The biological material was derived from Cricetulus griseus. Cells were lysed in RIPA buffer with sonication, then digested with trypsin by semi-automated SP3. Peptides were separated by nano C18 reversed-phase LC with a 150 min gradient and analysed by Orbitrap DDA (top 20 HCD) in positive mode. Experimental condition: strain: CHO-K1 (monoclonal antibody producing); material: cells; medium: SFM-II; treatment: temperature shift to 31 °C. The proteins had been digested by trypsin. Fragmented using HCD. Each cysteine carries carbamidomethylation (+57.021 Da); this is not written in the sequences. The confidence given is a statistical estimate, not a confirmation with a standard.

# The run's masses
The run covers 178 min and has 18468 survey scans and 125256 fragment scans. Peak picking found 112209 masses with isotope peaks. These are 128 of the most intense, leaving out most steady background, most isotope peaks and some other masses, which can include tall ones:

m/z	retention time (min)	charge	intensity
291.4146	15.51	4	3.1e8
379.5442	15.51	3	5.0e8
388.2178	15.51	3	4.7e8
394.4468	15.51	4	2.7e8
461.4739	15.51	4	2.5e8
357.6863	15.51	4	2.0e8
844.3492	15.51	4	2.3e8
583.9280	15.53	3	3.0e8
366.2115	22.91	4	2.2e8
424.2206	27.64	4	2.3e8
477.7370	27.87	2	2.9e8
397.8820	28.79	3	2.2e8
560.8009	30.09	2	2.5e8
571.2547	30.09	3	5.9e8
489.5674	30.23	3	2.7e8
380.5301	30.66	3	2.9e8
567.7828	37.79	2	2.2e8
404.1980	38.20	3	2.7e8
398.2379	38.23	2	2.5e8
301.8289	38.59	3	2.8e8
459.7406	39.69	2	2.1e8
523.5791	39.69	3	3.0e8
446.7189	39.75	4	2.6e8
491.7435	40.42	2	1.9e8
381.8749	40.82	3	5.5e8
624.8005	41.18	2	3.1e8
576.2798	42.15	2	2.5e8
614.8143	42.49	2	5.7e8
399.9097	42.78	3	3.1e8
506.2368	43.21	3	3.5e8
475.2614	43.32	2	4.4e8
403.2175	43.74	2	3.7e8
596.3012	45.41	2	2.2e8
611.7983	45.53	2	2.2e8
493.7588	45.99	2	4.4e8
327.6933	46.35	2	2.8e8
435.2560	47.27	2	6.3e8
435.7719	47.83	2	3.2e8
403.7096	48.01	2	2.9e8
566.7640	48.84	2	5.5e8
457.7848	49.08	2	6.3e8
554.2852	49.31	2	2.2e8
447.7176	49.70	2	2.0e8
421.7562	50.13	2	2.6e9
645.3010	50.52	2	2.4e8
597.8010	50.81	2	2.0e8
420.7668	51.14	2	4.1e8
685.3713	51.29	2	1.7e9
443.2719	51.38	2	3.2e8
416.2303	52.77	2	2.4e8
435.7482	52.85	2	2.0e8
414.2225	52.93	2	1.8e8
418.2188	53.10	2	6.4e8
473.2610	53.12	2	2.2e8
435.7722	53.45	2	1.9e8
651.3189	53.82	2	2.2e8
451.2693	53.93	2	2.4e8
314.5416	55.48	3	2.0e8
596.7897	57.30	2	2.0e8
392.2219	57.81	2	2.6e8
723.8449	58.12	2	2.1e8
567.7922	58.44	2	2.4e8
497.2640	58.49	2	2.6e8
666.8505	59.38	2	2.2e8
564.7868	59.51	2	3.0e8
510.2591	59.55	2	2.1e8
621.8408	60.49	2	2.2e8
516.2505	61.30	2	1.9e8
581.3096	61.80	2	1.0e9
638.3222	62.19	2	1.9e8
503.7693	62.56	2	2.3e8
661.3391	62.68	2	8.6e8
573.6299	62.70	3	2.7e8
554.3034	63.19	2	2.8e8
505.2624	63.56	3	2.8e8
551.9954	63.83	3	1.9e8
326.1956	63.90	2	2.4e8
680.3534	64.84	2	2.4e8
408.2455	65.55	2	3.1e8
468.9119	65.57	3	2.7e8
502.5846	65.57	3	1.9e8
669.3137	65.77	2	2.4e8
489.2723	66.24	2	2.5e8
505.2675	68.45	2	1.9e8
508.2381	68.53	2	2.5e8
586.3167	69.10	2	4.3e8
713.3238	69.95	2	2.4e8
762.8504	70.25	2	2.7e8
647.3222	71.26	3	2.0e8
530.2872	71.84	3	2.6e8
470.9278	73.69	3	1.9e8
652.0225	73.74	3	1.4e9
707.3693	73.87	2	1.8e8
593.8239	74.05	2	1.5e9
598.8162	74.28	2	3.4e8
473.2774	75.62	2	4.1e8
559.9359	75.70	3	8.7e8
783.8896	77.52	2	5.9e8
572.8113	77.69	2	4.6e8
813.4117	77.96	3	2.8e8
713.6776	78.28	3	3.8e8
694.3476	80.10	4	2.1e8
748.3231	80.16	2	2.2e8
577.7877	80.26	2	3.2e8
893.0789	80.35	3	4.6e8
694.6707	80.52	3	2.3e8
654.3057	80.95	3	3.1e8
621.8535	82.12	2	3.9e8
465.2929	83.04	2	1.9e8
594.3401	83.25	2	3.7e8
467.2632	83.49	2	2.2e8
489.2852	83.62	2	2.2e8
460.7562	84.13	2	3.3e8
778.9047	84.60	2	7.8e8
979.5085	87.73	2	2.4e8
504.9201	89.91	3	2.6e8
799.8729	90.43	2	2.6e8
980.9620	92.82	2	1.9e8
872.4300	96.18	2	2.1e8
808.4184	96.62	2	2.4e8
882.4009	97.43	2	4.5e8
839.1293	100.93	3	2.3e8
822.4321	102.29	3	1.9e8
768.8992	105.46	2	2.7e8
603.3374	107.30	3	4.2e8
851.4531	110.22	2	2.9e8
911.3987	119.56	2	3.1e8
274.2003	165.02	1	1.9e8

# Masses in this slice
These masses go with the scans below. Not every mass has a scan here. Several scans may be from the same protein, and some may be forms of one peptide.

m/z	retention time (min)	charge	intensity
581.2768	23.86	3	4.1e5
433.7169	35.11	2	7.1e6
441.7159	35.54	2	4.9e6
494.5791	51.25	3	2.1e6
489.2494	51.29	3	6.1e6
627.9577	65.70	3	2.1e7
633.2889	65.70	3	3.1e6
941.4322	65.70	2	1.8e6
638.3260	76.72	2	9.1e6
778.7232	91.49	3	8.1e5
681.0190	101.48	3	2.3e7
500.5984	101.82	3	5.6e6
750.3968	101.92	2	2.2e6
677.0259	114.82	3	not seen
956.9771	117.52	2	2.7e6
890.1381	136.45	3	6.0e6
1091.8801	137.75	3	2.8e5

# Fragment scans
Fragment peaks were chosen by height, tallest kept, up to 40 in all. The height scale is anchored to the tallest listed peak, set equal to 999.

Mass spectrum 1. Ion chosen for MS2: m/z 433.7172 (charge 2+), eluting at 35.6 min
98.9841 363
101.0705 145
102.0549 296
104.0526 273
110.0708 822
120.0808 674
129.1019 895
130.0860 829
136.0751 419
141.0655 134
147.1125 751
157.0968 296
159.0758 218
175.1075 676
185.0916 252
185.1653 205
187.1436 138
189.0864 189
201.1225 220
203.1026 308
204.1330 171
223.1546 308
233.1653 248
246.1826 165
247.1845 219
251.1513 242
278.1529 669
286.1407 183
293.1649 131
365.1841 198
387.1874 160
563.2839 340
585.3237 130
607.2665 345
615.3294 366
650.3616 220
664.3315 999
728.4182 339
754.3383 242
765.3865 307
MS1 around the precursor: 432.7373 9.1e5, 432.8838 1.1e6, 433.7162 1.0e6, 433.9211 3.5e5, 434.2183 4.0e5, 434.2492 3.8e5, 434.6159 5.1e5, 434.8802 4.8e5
Plausible peptides: {"TTTGLDMK": "99%"}
Source protein: T-complex protein 1 subunit beta (Cct2, G3HZ42)
Peak annotations:
m/z 104.0526: Imm-M
m/z 129.1019: y1-H2O
m/z 130.0860: y1-NH3
m/z 147.1125: y1
m/z 175.1075: a2
m/z 185.0916: b2-H2O
m/z 203.1026: b2
m/z 278.1529: y2
m/z 286.1407: b3-H2O
m/z 387.1874: TGLD internal
m/z 563.2839: y5
m/z 664.3315: y6
m/z 765.3865: y7

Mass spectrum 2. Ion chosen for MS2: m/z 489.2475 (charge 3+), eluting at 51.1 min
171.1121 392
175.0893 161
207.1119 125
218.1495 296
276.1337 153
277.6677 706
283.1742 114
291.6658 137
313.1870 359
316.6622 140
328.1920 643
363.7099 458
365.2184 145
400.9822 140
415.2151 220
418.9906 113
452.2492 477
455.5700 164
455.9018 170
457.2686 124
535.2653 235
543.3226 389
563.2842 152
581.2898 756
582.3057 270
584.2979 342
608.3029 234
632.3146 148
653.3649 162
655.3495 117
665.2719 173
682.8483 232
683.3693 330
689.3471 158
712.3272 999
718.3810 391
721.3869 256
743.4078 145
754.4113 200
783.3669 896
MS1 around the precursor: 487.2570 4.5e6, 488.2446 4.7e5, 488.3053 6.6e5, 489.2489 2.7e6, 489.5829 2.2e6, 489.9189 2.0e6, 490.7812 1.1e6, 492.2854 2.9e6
Plausible peptides: {"TPGKEAVAMESFAK": "99%"}
Source protein: T-complex protein 1 subunit beta (Cct2, G3HZ42)
Peak annotations:
m/z 171.1121: a2
m/z 218.1495: y2
m/z 283.1742: PGK internal
m/z 365.2184: y3
m/z 452.2492: y4
m/z 563.2842: y5-H2O
m/z 581.2898: y5
m/z 584.2979: b6
m/z 682.8483: y13++
m/z 683.3693: b7
m/z 712.3272: y6
m/z 754.4113: b8
m/z 783.3669: y7

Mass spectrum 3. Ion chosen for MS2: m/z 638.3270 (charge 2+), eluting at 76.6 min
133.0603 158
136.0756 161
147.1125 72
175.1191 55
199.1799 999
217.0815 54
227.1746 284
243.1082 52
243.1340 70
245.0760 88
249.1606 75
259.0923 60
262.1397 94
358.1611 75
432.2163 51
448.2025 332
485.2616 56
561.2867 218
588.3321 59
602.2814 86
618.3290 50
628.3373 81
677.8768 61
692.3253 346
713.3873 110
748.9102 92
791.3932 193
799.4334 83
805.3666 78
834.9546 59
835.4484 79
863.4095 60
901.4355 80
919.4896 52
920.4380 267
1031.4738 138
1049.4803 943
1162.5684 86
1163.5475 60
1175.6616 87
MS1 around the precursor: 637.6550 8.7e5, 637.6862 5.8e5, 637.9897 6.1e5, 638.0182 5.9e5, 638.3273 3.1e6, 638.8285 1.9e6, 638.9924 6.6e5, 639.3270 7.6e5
Plausible peptides: {"LIEEVMIGEDK": "99%"}
Source protein: T-complex protein 1 subunit beta (Cct2, G3HZ42)
Peak annotations:
m/z 147.1125: y1
m/z 199.1799: a2
m/z 217.0815: ED-CO internal
m/z 227.1746: b2
m/z 243.1340: IE internal
m/z 245.0760: ED internal
m/z 259.0923: EE internal
m/z 262.1397: y2
m/z 358.1611: EEV internal
m/z 448.2025: y4
m/z 485.2616: b4
m/z 561.2867: y5
m/z 692.3253: y6
m/z 791.3932: y7
m/z 920.4380: y8
m/z 1031.4738: y9-H2O
m/z 1049.4803: y9
m/z 1162.5684: y10

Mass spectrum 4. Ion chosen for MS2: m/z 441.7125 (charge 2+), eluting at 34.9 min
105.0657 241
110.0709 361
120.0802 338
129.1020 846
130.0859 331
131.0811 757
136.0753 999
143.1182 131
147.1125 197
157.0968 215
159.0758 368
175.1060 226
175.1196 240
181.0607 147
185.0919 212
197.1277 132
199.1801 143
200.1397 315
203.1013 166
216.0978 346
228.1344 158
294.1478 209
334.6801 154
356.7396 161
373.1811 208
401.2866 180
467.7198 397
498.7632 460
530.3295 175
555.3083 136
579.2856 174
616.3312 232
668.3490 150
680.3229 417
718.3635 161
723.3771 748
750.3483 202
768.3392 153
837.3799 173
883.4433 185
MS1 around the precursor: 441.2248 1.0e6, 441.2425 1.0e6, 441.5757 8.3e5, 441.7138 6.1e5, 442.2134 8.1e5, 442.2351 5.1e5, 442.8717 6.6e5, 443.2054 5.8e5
Against scan 1, this peptide measures about 15.99 Da heavier. Recurring here: scan 1's b2 and y1. Shifted by that mass: scan 1's y2 to 294.1478, y5 to 579.2856, y6 to 680.3229.
Plausible peptides: {"TTTGLDM[+15.9949]K": "99%"}
Source protein: T-complex protein 1 subunit beta (Cct2, G3HZ42)
Peak annotations:
m/z 129.1020: y1-H2O
m/z 130.0859: y1-NH3
m/z 147.1125: y1
m/z 175.1060: a2
m/z 185.0919: b2-H2O
m/z 203.1013: b2
m/z 294.1478: y2
m/z 579.2856: y5
m/z 616.3312: y6-CH4SO
m/z 680.3229: y6

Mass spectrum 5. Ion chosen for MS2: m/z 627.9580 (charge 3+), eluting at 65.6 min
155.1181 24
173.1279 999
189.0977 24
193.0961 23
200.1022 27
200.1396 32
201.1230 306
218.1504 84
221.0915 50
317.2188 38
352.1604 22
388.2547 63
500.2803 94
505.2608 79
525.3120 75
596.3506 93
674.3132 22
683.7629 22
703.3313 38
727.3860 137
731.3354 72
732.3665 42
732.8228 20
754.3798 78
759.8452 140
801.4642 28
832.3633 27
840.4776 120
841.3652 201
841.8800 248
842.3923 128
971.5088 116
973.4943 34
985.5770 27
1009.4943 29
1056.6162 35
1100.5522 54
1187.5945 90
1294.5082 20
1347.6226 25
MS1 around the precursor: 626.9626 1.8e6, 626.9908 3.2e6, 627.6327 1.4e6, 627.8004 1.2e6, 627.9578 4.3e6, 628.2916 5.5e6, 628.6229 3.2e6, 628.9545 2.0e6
Plausible peptides: {"TVYGGGCSEMLMAHAVAK": "99%"}
Source protein: T-complex protein 1 subunit beta (Cct2, G3HZ42)
Peak annotations:
m/z 173.1279: a2
m/z 193.0961: YG-CO internal
m/z 200.1396: y2-H2O
m/z 201.1230: b2
m/z 218.1504: y2
m/z 221.0915: YG internal
m/z 317.2188: y3
m/z 388.2547: y4
m/z 525.3120: y5
m/z 596.3506: y6
m/z 674.3132: y12++
m/z 727.3860: y7
m/z 731.3354: y14++
m/z 759.8452: y15++
m/z 832.3633: y16-H2O++
m/z 840.4776: y8
m/z 841.3652: y16++
m/z 971.5088: y9
m/z 1100.5522: y10
m/z 1187.5945: y11
m/z 1347.6226: y12

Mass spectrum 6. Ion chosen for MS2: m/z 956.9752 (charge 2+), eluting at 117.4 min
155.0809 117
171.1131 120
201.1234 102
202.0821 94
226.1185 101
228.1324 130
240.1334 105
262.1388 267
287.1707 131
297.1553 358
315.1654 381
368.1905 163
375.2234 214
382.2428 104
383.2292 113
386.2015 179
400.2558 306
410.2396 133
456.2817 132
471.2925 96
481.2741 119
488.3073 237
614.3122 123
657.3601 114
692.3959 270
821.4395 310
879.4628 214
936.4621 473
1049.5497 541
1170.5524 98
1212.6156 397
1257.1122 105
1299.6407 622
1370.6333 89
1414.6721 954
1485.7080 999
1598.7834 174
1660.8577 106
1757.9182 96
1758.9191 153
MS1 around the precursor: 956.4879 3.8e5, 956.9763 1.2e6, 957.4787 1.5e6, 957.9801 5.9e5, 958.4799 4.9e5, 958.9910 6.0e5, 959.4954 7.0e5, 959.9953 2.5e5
Plausible peptides: {"LGGSLADSYLDEGFLLDK": "99%"}
Source protein: T-complex protein 1 subunit beta (Cct2, G3HZ42)
Peak annotations:
m/z 171.1131: b2
m/z 201.1234: SL internal
m/z 202.0821: GGS internal
m/z 228.1324: b3
m/z 262.1388: y2
m/z 287.1707: a4
m/z 297.1553: b4-H2O
m/z 315.1654: b4
m/z 375.2234: y3
m/z 410.2396: b5-H2O
m/z 481.2741: b6-H2O
m/z 488.3073: y4
m/z 614.3122: b7
m/z 692.3959: y6
m/z 821.4395: y7
m/z 936.4621: y8
m/z 1049.5497: y9
m/z 1212.6156: y10
m/z 1299.6407: y11
m/z 1414.6721: y12
m/z 1485.7080: y13
m/z 1598.7834: y14

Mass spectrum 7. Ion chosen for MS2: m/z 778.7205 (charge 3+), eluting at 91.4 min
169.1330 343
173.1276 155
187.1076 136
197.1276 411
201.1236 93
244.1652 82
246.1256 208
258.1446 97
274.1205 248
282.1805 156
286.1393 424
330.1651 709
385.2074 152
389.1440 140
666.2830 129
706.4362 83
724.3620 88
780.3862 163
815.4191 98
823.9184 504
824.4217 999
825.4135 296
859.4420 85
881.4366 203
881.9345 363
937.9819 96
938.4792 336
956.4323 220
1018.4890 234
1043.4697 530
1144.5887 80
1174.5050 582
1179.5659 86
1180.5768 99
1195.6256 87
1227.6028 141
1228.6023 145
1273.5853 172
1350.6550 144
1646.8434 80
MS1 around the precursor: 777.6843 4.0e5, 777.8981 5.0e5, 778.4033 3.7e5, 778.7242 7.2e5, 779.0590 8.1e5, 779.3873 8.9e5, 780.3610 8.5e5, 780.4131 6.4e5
Plausible peptides: {"VSLCIDPSLGLNEEQKEFQK": "90%"}
Source protein: Isobutyryl-CoA dehydrogenase, mitochondrial (Acad8, A0A9J7FW54)
Peak annotations:
m/z 187.1076: b2
m/z 258.1446: y2-NH3
m/z 282.1805: b3-H2O
m/z 815.4191: y14-NH3++
m/z 823.9184: y14++
m/z 881.4366: y15++
m/z 881.9345: y15++ M+1
m/z 937.9819: y16++
m/z 1179.5659: y9
m/z 1180.5768: y9 M+1
m/z 1646.8434: y14

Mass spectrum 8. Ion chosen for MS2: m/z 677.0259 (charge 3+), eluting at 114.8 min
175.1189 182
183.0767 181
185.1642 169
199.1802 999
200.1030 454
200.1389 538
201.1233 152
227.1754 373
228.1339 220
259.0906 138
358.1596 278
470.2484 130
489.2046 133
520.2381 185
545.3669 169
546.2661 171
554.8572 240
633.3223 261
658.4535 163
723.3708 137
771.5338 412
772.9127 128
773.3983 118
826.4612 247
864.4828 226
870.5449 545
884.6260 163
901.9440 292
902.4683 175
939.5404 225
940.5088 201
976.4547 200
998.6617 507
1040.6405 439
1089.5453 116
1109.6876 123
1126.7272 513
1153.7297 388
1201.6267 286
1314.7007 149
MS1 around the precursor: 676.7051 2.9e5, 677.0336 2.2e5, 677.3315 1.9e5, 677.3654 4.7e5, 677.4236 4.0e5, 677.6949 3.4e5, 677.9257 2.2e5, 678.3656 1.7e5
Against scan 3, the neutral mass is about 753.42 Da heavier. Recurring here: scan 3's b2. Shifted by that mass: that scan's y4 to 1201.6267 (y11 here), y5 to 1314.7007 (y12 here).
Plausible peptides: {"LIEEVMIGEDKLIHFSGV": "90%"}
Source protein: T-complex protein 1 subunit beta (Cct2, G3HZ42)
Peak annotations:
m/z 199.1802: a2
m/z 227.1754: b2
m/z 358.1596: EEV internal
m/z 546.2661: y5
m/z 723.3708: y13++
m/z 772.9127: y14++
m/z 901.9440: y16++
m/z 1201.6267: y11
m/z 1314.7007: y12

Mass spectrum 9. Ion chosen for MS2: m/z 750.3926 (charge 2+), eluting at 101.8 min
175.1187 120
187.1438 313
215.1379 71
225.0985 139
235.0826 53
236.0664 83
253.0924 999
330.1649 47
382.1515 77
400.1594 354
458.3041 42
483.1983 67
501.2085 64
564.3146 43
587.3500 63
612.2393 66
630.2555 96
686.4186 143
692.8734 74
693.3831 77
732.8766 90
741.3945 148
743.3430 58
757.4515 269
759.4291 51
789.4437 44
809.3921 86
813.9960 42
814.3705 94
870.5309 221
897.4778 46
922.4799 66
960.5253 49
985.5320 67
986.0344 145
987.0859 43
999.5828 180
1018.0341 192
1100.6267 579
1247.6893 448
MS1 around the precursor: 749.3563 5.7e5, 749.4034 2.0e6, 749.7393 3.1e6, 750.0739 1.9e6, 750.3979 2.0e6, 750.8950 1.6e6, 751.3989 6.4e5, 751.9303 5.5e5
Plausible peptides: {"DHFTELAVEAVLR": "99%"}
Source protein: T-complex protein 1 subunit beta (Cct2, G3HZ42)
Peak annotations:
m/z 175.1187: y1
m/z 225.0985: a2
m/z 235.0826: b2-H2O
m/z 253.0924: b2
m/z 382.1515: b3-H2O
m/z 400.1594: b3
m/z 458.3041: y4
m/z 483.1983: b4-H2O
m/z 501.2085: b4
m/z 587.3500: y5
m/z 612.2393: b5-H2O
m/z 630.2555: b5
m/z 686.4186: y6
m/z 692.8734: y12++
m/z 741.3945: prec-H2O++
m/z 743.3430: b6
m/z 757.4515: y7
m/z 814.3705: b7
m/z 870.5309: y8
m/z 999.5828: y9
m/z 1100.6267: y10
m/z 1247.6893: y11

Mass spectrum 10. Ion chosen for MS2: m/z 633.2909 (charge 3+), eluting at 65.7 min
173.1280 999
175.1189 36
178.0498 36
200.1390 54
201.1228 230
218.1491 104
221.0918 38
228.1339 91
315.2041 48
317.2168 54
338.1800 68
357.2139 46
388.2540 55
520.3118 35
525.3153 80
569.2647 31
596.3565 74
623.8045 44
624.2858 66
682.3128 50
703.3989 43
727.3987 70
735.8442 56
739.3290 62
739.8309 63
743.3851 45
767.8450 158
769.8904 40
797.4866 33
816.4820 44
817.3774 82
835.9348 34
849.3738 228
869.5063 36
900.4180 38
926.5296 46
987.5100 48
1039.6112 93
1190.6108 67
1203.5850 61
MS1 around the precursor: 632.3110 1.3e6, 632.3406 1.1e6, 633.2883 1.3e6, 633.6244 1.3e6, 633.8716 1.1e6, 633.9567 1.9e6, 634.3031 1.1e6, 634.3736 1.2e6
Relative to scan 5, the neutral mass is about 16.00 Da heavier. Recurring here: scan 5's b2, y2, y3, y4, y5 and y6. Shifted by that mass, divided by the ion's charge: that scan's y7 to 743.3851, y9 to 987.5100, y11 to 1203.5850, y12++ to 682.3128, y14++ to 739.3290.
Plausible peptides: {"TVYGGGCSEMLM[+15.9949]AHAVAK": "75%", "TVYGGGCSEM[+15.9949]LMAHAVAK": "20%"}
Localization is not certain.
Source protein: T-complex protein 1 subunit beta (Cct2, G3HZ42)
Peak annotations (best match):
m/z 173.1280: a2
m/z 200.1390: y2-H2O
m/z 201.1228: b2
m/z 218.1491: y2
m/z 221.0918: YG internal
m/z 317.2168: y3
m/z 388.2540: y4
m/z 525.3153: y5
m/z 596.3565: y6
m/z 682.3128: y12++
m/z 735.8442: y15-CH4SO++
m/z 739.3290: y14++
m/z 739.8309: y14++ M+1
m/z 743.3851: y7
m/z 767.8450: y15++
m/z 817.3774: y16-CH4SO++
m/z 849.3738: y16++
m/z 987.5100: y9
m/z 1203.5850: y11

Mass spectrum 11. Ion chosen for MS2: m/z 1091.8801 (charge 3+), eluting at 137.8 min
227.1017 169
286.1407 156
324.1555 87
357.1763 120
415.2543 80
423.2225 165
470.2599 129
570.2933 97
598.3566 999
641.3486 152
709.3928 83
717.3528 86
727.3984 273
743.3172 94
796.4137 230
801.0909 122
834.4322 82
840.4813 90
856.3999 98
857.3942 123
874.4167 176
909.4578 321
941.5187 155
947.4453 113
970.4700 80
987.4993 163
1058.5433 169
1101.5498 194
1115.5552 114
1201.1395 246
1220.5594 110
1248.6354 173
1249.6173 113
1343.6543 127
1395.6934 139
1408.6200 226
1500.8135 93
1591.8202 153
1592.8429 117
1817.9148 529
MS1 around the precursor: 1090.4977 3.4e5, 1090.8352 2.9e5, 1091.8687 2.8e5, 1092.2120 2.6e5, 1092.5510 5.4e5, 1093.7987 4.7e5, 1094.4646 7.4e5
Plausible peptides: {"NSETESLLLAGVEIPEPVFFCTIEPPSVAK": "90%"}
Source protein: Ribosome-releasing factor 2, mitochondrial (Gfm2, A0A8C2MXE8)
Peak annotations:
m/z 227.1017: PE internal
m/z 286.1407: GVE internal
m/z 324.1555: PEP internal
m/z 357.1763: AGVE internal
m/z 423.2225: PEPV internal
m/z 570.2933: PEPVF internal
m/z 598.3566: y6
m/z 709.3928: y7-H2O
m/z 727.3984: y7
m/z 743.3172: b7-H2O
m/z 796.4137: y14++
m/z 840.4813: y8
m/z 856.3999: b8-H2O
m/z 857.3942: b8-NH3
m/z 874.4167: b8
m/z 909.4578: y16++
m/z 941.5187: y9
m/z 970.4700: b9-NH3
m/z 987.4993: b9
m/z 1058.5433: b10
m/z 1101.5498: y10
m/z 1115.5552: b11
m/z 1248.6354: y11
m/z 1343.6543: b13
m/z 1395.6934: y12
m/z 1591.8202: y14
m/z 1817.9148: y16

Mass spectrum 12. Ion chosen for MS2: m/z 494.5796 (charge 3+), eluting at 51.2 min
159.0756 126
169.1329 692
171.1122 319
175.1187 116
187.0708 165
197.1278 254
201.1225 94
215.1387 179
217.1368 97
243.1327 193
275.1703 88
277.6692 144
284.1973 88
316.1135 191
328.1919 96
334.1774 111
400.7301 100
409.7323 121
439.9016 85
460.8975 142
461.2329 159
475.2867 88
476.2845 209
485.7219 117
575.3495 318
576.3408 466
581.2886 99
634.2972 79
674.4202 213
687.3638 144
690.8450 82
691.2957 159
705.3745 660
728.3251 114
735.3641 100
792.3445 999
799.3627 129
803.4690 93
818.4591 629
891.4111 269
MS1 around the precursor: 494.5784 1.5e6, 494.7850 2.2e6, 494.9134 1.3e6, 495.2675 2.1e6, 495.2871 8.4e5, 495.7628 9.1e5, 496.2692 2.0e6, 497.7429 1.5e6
Relative to scan 2, this peptide measures about 16.00 Da heavier. Shared peaks include scan 2's y5. Shifted by that mass, divided by the ion's charge: that scan's y6 to 728.3251, y7 to 799.3627, y13++ to 690.8450.
Plausible peptides: {"TPGKEAVAM[+15.9949]ESFAK": "90%"}
Source protein: T-complex protein 1 subunit beta (Cct2, G3HZ42)
Peak annotations:
m/z 171.1122: a2
m/z 201.1225: y2-NH3
m/z 460.8975: y13+++
m/z 461.2329: y13+++ M+1
m/z 581.2886: y5
m/z 690.8450: y13++
m/z 728.3251: y6
m/z 735.3641: y7-CH4SO
m/z 799.3627: y7
Likely interfering peptide: DAEVVLTSR (2+), giving y1 175.1187, b2 187.0708, b3 316.1135, y4 476.2845, y5 575.3495, y6 674.4202

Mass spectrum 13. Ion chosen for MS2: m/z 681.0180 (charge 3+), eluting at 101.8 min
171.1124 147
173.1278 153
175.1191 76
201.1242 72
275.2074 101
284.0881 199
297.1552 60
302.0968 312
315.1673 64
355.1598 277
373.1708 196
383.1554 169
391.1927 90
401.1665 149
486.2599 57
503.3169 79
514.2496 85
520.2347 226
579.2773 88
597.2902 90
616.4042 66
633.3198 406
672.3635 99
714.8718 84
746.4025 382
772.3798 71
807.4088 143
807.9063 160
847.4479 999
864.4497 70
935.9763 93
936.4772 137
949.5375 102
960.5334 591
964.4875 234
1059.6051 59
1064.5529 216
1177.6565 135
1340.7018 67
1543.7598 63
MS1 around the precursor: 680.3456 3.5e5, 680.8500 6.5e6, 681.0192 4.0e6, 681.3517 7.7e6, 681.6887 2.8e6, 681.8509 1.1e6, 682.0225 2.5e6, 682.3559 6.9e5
Compared with scan 6, this peptide measures about 128.10 Da heavier. Shared peaks include scan 6's b2 and b4. Moved by the same mass: scan 6's y3 to 503.3169 (y4 here), y4 to 616.4042 (y5 here), y7 to 949.5375 (y8 here), y8 to 1064.5529 (y9 here), y9 to 1177.6565 (y10 here).
Plausible peptides: {"LGGSLADSYLDEGFLLDKK": "99%"}
Source protein: T-complex protein 1 subunit beta (Cct2, G3HZ42)
Peak annotations:
m/z 171.1124: b2
m/z 275.2074: y2
m/z 297.1552: b4-H2O
m/z 315.1673: b4
m/z 503.3169: y4
m/z 616.4042: y5
m/z 807.4088: y14++
m/z 807.9063: y14++ M+1
m/z 935.9763: y17++
m/z 936.4772: y17++ M+1
m/z 949.5375: y8
m/z 964.4875: y18++
m/z 1064.5529: y9
m/z 1177.6565: y10
m/z 1340.7018: y11
Likely interfering peptide: EGDVLTLLESER (2+), giving y1 175.1191, b3 302.0968, y3 391.1927, b4 401.1665, b5 514.2496, y4 520.2347, y5 633.3198, y6 746.4025, y7 847.4479, y8 960.5334, y9 1059.6051

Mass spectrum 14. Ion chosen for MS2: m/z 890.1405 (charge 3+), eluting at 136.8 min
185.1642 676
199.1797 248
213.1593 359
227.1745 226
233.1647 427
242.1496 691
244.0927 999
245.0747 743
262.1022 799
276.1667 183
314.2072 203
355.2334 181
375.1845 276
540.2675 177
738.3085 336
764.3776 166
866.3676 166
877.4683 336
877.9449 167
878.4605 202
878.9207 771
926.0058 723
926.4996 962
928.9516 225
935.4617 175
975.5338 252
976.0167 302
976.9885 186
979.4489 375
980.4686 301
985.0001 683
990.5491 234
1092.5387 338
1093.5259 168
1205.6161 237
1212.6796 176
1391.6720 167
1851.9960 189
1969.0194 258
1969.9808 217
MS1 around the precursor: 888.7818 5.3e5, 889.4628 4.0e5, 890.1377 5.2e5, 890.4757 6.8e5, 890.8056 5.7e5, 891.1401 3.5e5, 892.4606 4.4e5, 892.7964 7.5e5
Plausible peptides: {"IVTYTGELLLQGVHDDVDIVLLQD": "90%"}
Source protein: Costars family protein ABRACL (I79_001970, G3GW53)
Peak annotations:
m/z 185.1642: a2
m/z 199.1797: LL-CO internal
m/z 213.1593: b2
m/z 227.1745: LL internal
m/z 242.1496: LQ internal
m/z 244.0927: y2-H2O
m/z 245.0747: y2-NH3
m/z 262.1022: y2
m/z 314.2072: b3
m/z 355.2334: LLQ internal
m/z 375.1845: y3
m/z 764.3776: b7
m/z 877.4683: b8
m/z 877.9449: b16++
m/z 985.0001: b18++
m/z 990.5491: b9
m/z 1969.0194: b18

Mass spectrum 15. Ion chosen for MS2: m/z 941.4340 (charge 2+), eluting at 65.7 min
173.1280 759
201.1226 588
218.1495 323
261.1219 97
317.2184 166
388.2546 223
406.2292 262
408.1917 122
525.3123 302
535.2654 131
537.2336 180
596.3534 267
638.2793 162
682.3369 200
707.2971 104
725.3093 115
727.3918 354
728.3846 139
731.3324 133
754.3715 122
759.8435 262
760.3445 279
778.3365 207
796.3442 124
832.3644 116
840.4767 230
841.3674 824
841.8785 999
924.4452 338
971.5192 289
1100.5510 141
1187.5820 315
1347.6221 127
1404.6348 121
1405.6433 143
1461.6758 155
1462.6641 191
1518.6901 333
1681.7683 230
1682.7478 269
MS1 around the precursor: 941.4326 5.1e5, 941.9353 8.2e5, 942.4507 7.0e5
Same neutral mass as scan 5, at another charge and at about the same time. The peaks in common include that scan's y8, y9, y10, y11, y12, y14++, y15++ and y16++.
Plausible peptides: {"TVYGGGCSEMLMAHAVAK": "99%"}
Source protein: T-complex protein 1 subunit beta (Cct2, G3HZ42)
Peak annotations:
m/z 173.1280: a2
m/z 201.1226: b2
m/z 218.1495: y2
m/z 317.2184: y3
m/z 388.2546: y4
m/z 525.3123: y5
m/z 596.3534: y6
m/z 727.3918: y7
m/z 731.3324: y14++
m/z 759.8435: y15++
m/z 760.3445: y15++ M+1
m/z 832.3644: y16-H2O++
m/z 840.4767: y8
m/z 841.3674: y16++
m/z 971.5192: y9
m/z 1100.5510: y10
m/z 1187.5820: y11
m/z 1347.6221: y12
m/z 1404.6348: y13
m/z 1405.6433: y13 M+1
m/z 1461.6758: y14
m/z 1518.6901: y15
m/z 1681.7683: y16

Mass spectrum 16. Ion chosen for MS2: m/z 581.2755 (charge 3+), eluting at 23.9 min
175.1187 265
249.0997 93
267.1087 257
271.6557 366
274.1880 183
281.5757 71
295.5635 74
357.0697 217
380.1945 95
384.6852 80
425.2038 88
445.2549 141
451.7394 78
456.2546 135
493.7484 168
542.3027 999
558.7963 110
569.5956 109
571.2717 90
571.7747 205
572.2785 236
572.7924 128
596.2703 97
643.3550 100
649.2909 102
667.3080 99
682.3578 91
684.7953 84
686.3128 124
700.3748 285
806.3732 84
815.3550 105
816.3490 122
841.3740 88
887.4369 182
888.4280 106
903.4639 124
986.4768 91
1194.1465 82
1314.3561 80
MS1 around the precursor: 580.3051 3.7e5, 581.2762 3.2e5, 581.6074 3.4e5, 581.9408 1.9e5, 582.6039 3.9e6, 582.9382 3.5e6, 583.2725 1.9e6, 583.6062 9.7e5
Plausible peptides: {"EHLESASSNSGTPAAQR": "99%"}
Source protein: C2 domain-containing protein 5 (C2cd5, A0A8C2QMG1)
Peak annotations:
m/z 175.1187: y1
m/z 249.0997: b2-H2O
m/z 267.1087: b2
m/z 271.6557: y5++
m/z 380.1945: b3
m/z 445.2549: y4
m/z 542.3027: y5
m/z 596.2703: b5
m/z 643.3550: y6
m/z 649.2909: b13++
m/z 667.3080: b6
m/z 682.3578: y7-H2O
m/z 700.3748: y7
m/z 841.3740: b8

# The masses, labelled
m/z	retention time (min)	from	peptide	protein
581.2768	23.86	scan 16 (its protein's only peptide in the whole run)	EHLESASSNSGTPAAQR	C2cd5 (rests on one peptide)
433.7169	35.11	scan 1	TTTGLDMK	Cct2
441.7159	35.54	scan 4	TTTGLDM[+15.9949]K	Cct2
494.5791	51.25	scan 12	TPGKEAVAM[+15.9949]ESFAK	Cct2
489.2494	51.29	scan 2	TPGKEAVAMESFAK	Cct2
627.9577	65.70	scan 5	TVYGGGCSEMLMAHAVAK	Cct2
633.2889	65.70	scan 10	TVYGGGCSEMLM[+15.9949]AHAVAK (site uncertain)	Cct2
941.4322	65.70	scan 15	TVYGGGCSEMLMAHAVAK	Cct2
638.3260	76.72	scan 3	LIEEVMIGEDK	Cct2
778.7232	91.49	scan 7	VSLCIDPSLGLNEEQKEFQK	Acad8
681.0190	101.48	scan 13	LGGSLADSYLDEGFLLDKK	Cct2
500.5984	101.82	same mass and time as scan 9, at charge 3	DHFTELAVEAVLR	Cct2
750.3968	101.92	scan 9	DHFTELAVEAVLR	Cct2
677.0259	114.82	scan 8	LIEEVMIGEDKLIHFSGV	Cct2
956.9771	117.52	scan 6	LGGSLADSYLDEGFLLDK	Cct2
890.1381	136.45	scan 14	IVTYTGELLLQGVHDDVDIVLLQD	Costars family protein ABRACL (G3GW53)
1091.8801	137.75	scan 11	NSETESLLLAGVEIPEPVFFCTIEPPSVAK	Gfm2

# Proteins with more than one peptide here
- Scans 1, 2, 3, 4, 5, 6, 8, 9, 10, 12, 13 and 15: 8 peptides of T-complex protein 1 subunit beta (Cct2, G3HZ42). These scans cover residues 177-189, 205-223, 348-365, 406-423, 428-441 and 474-481 of its 535 residues.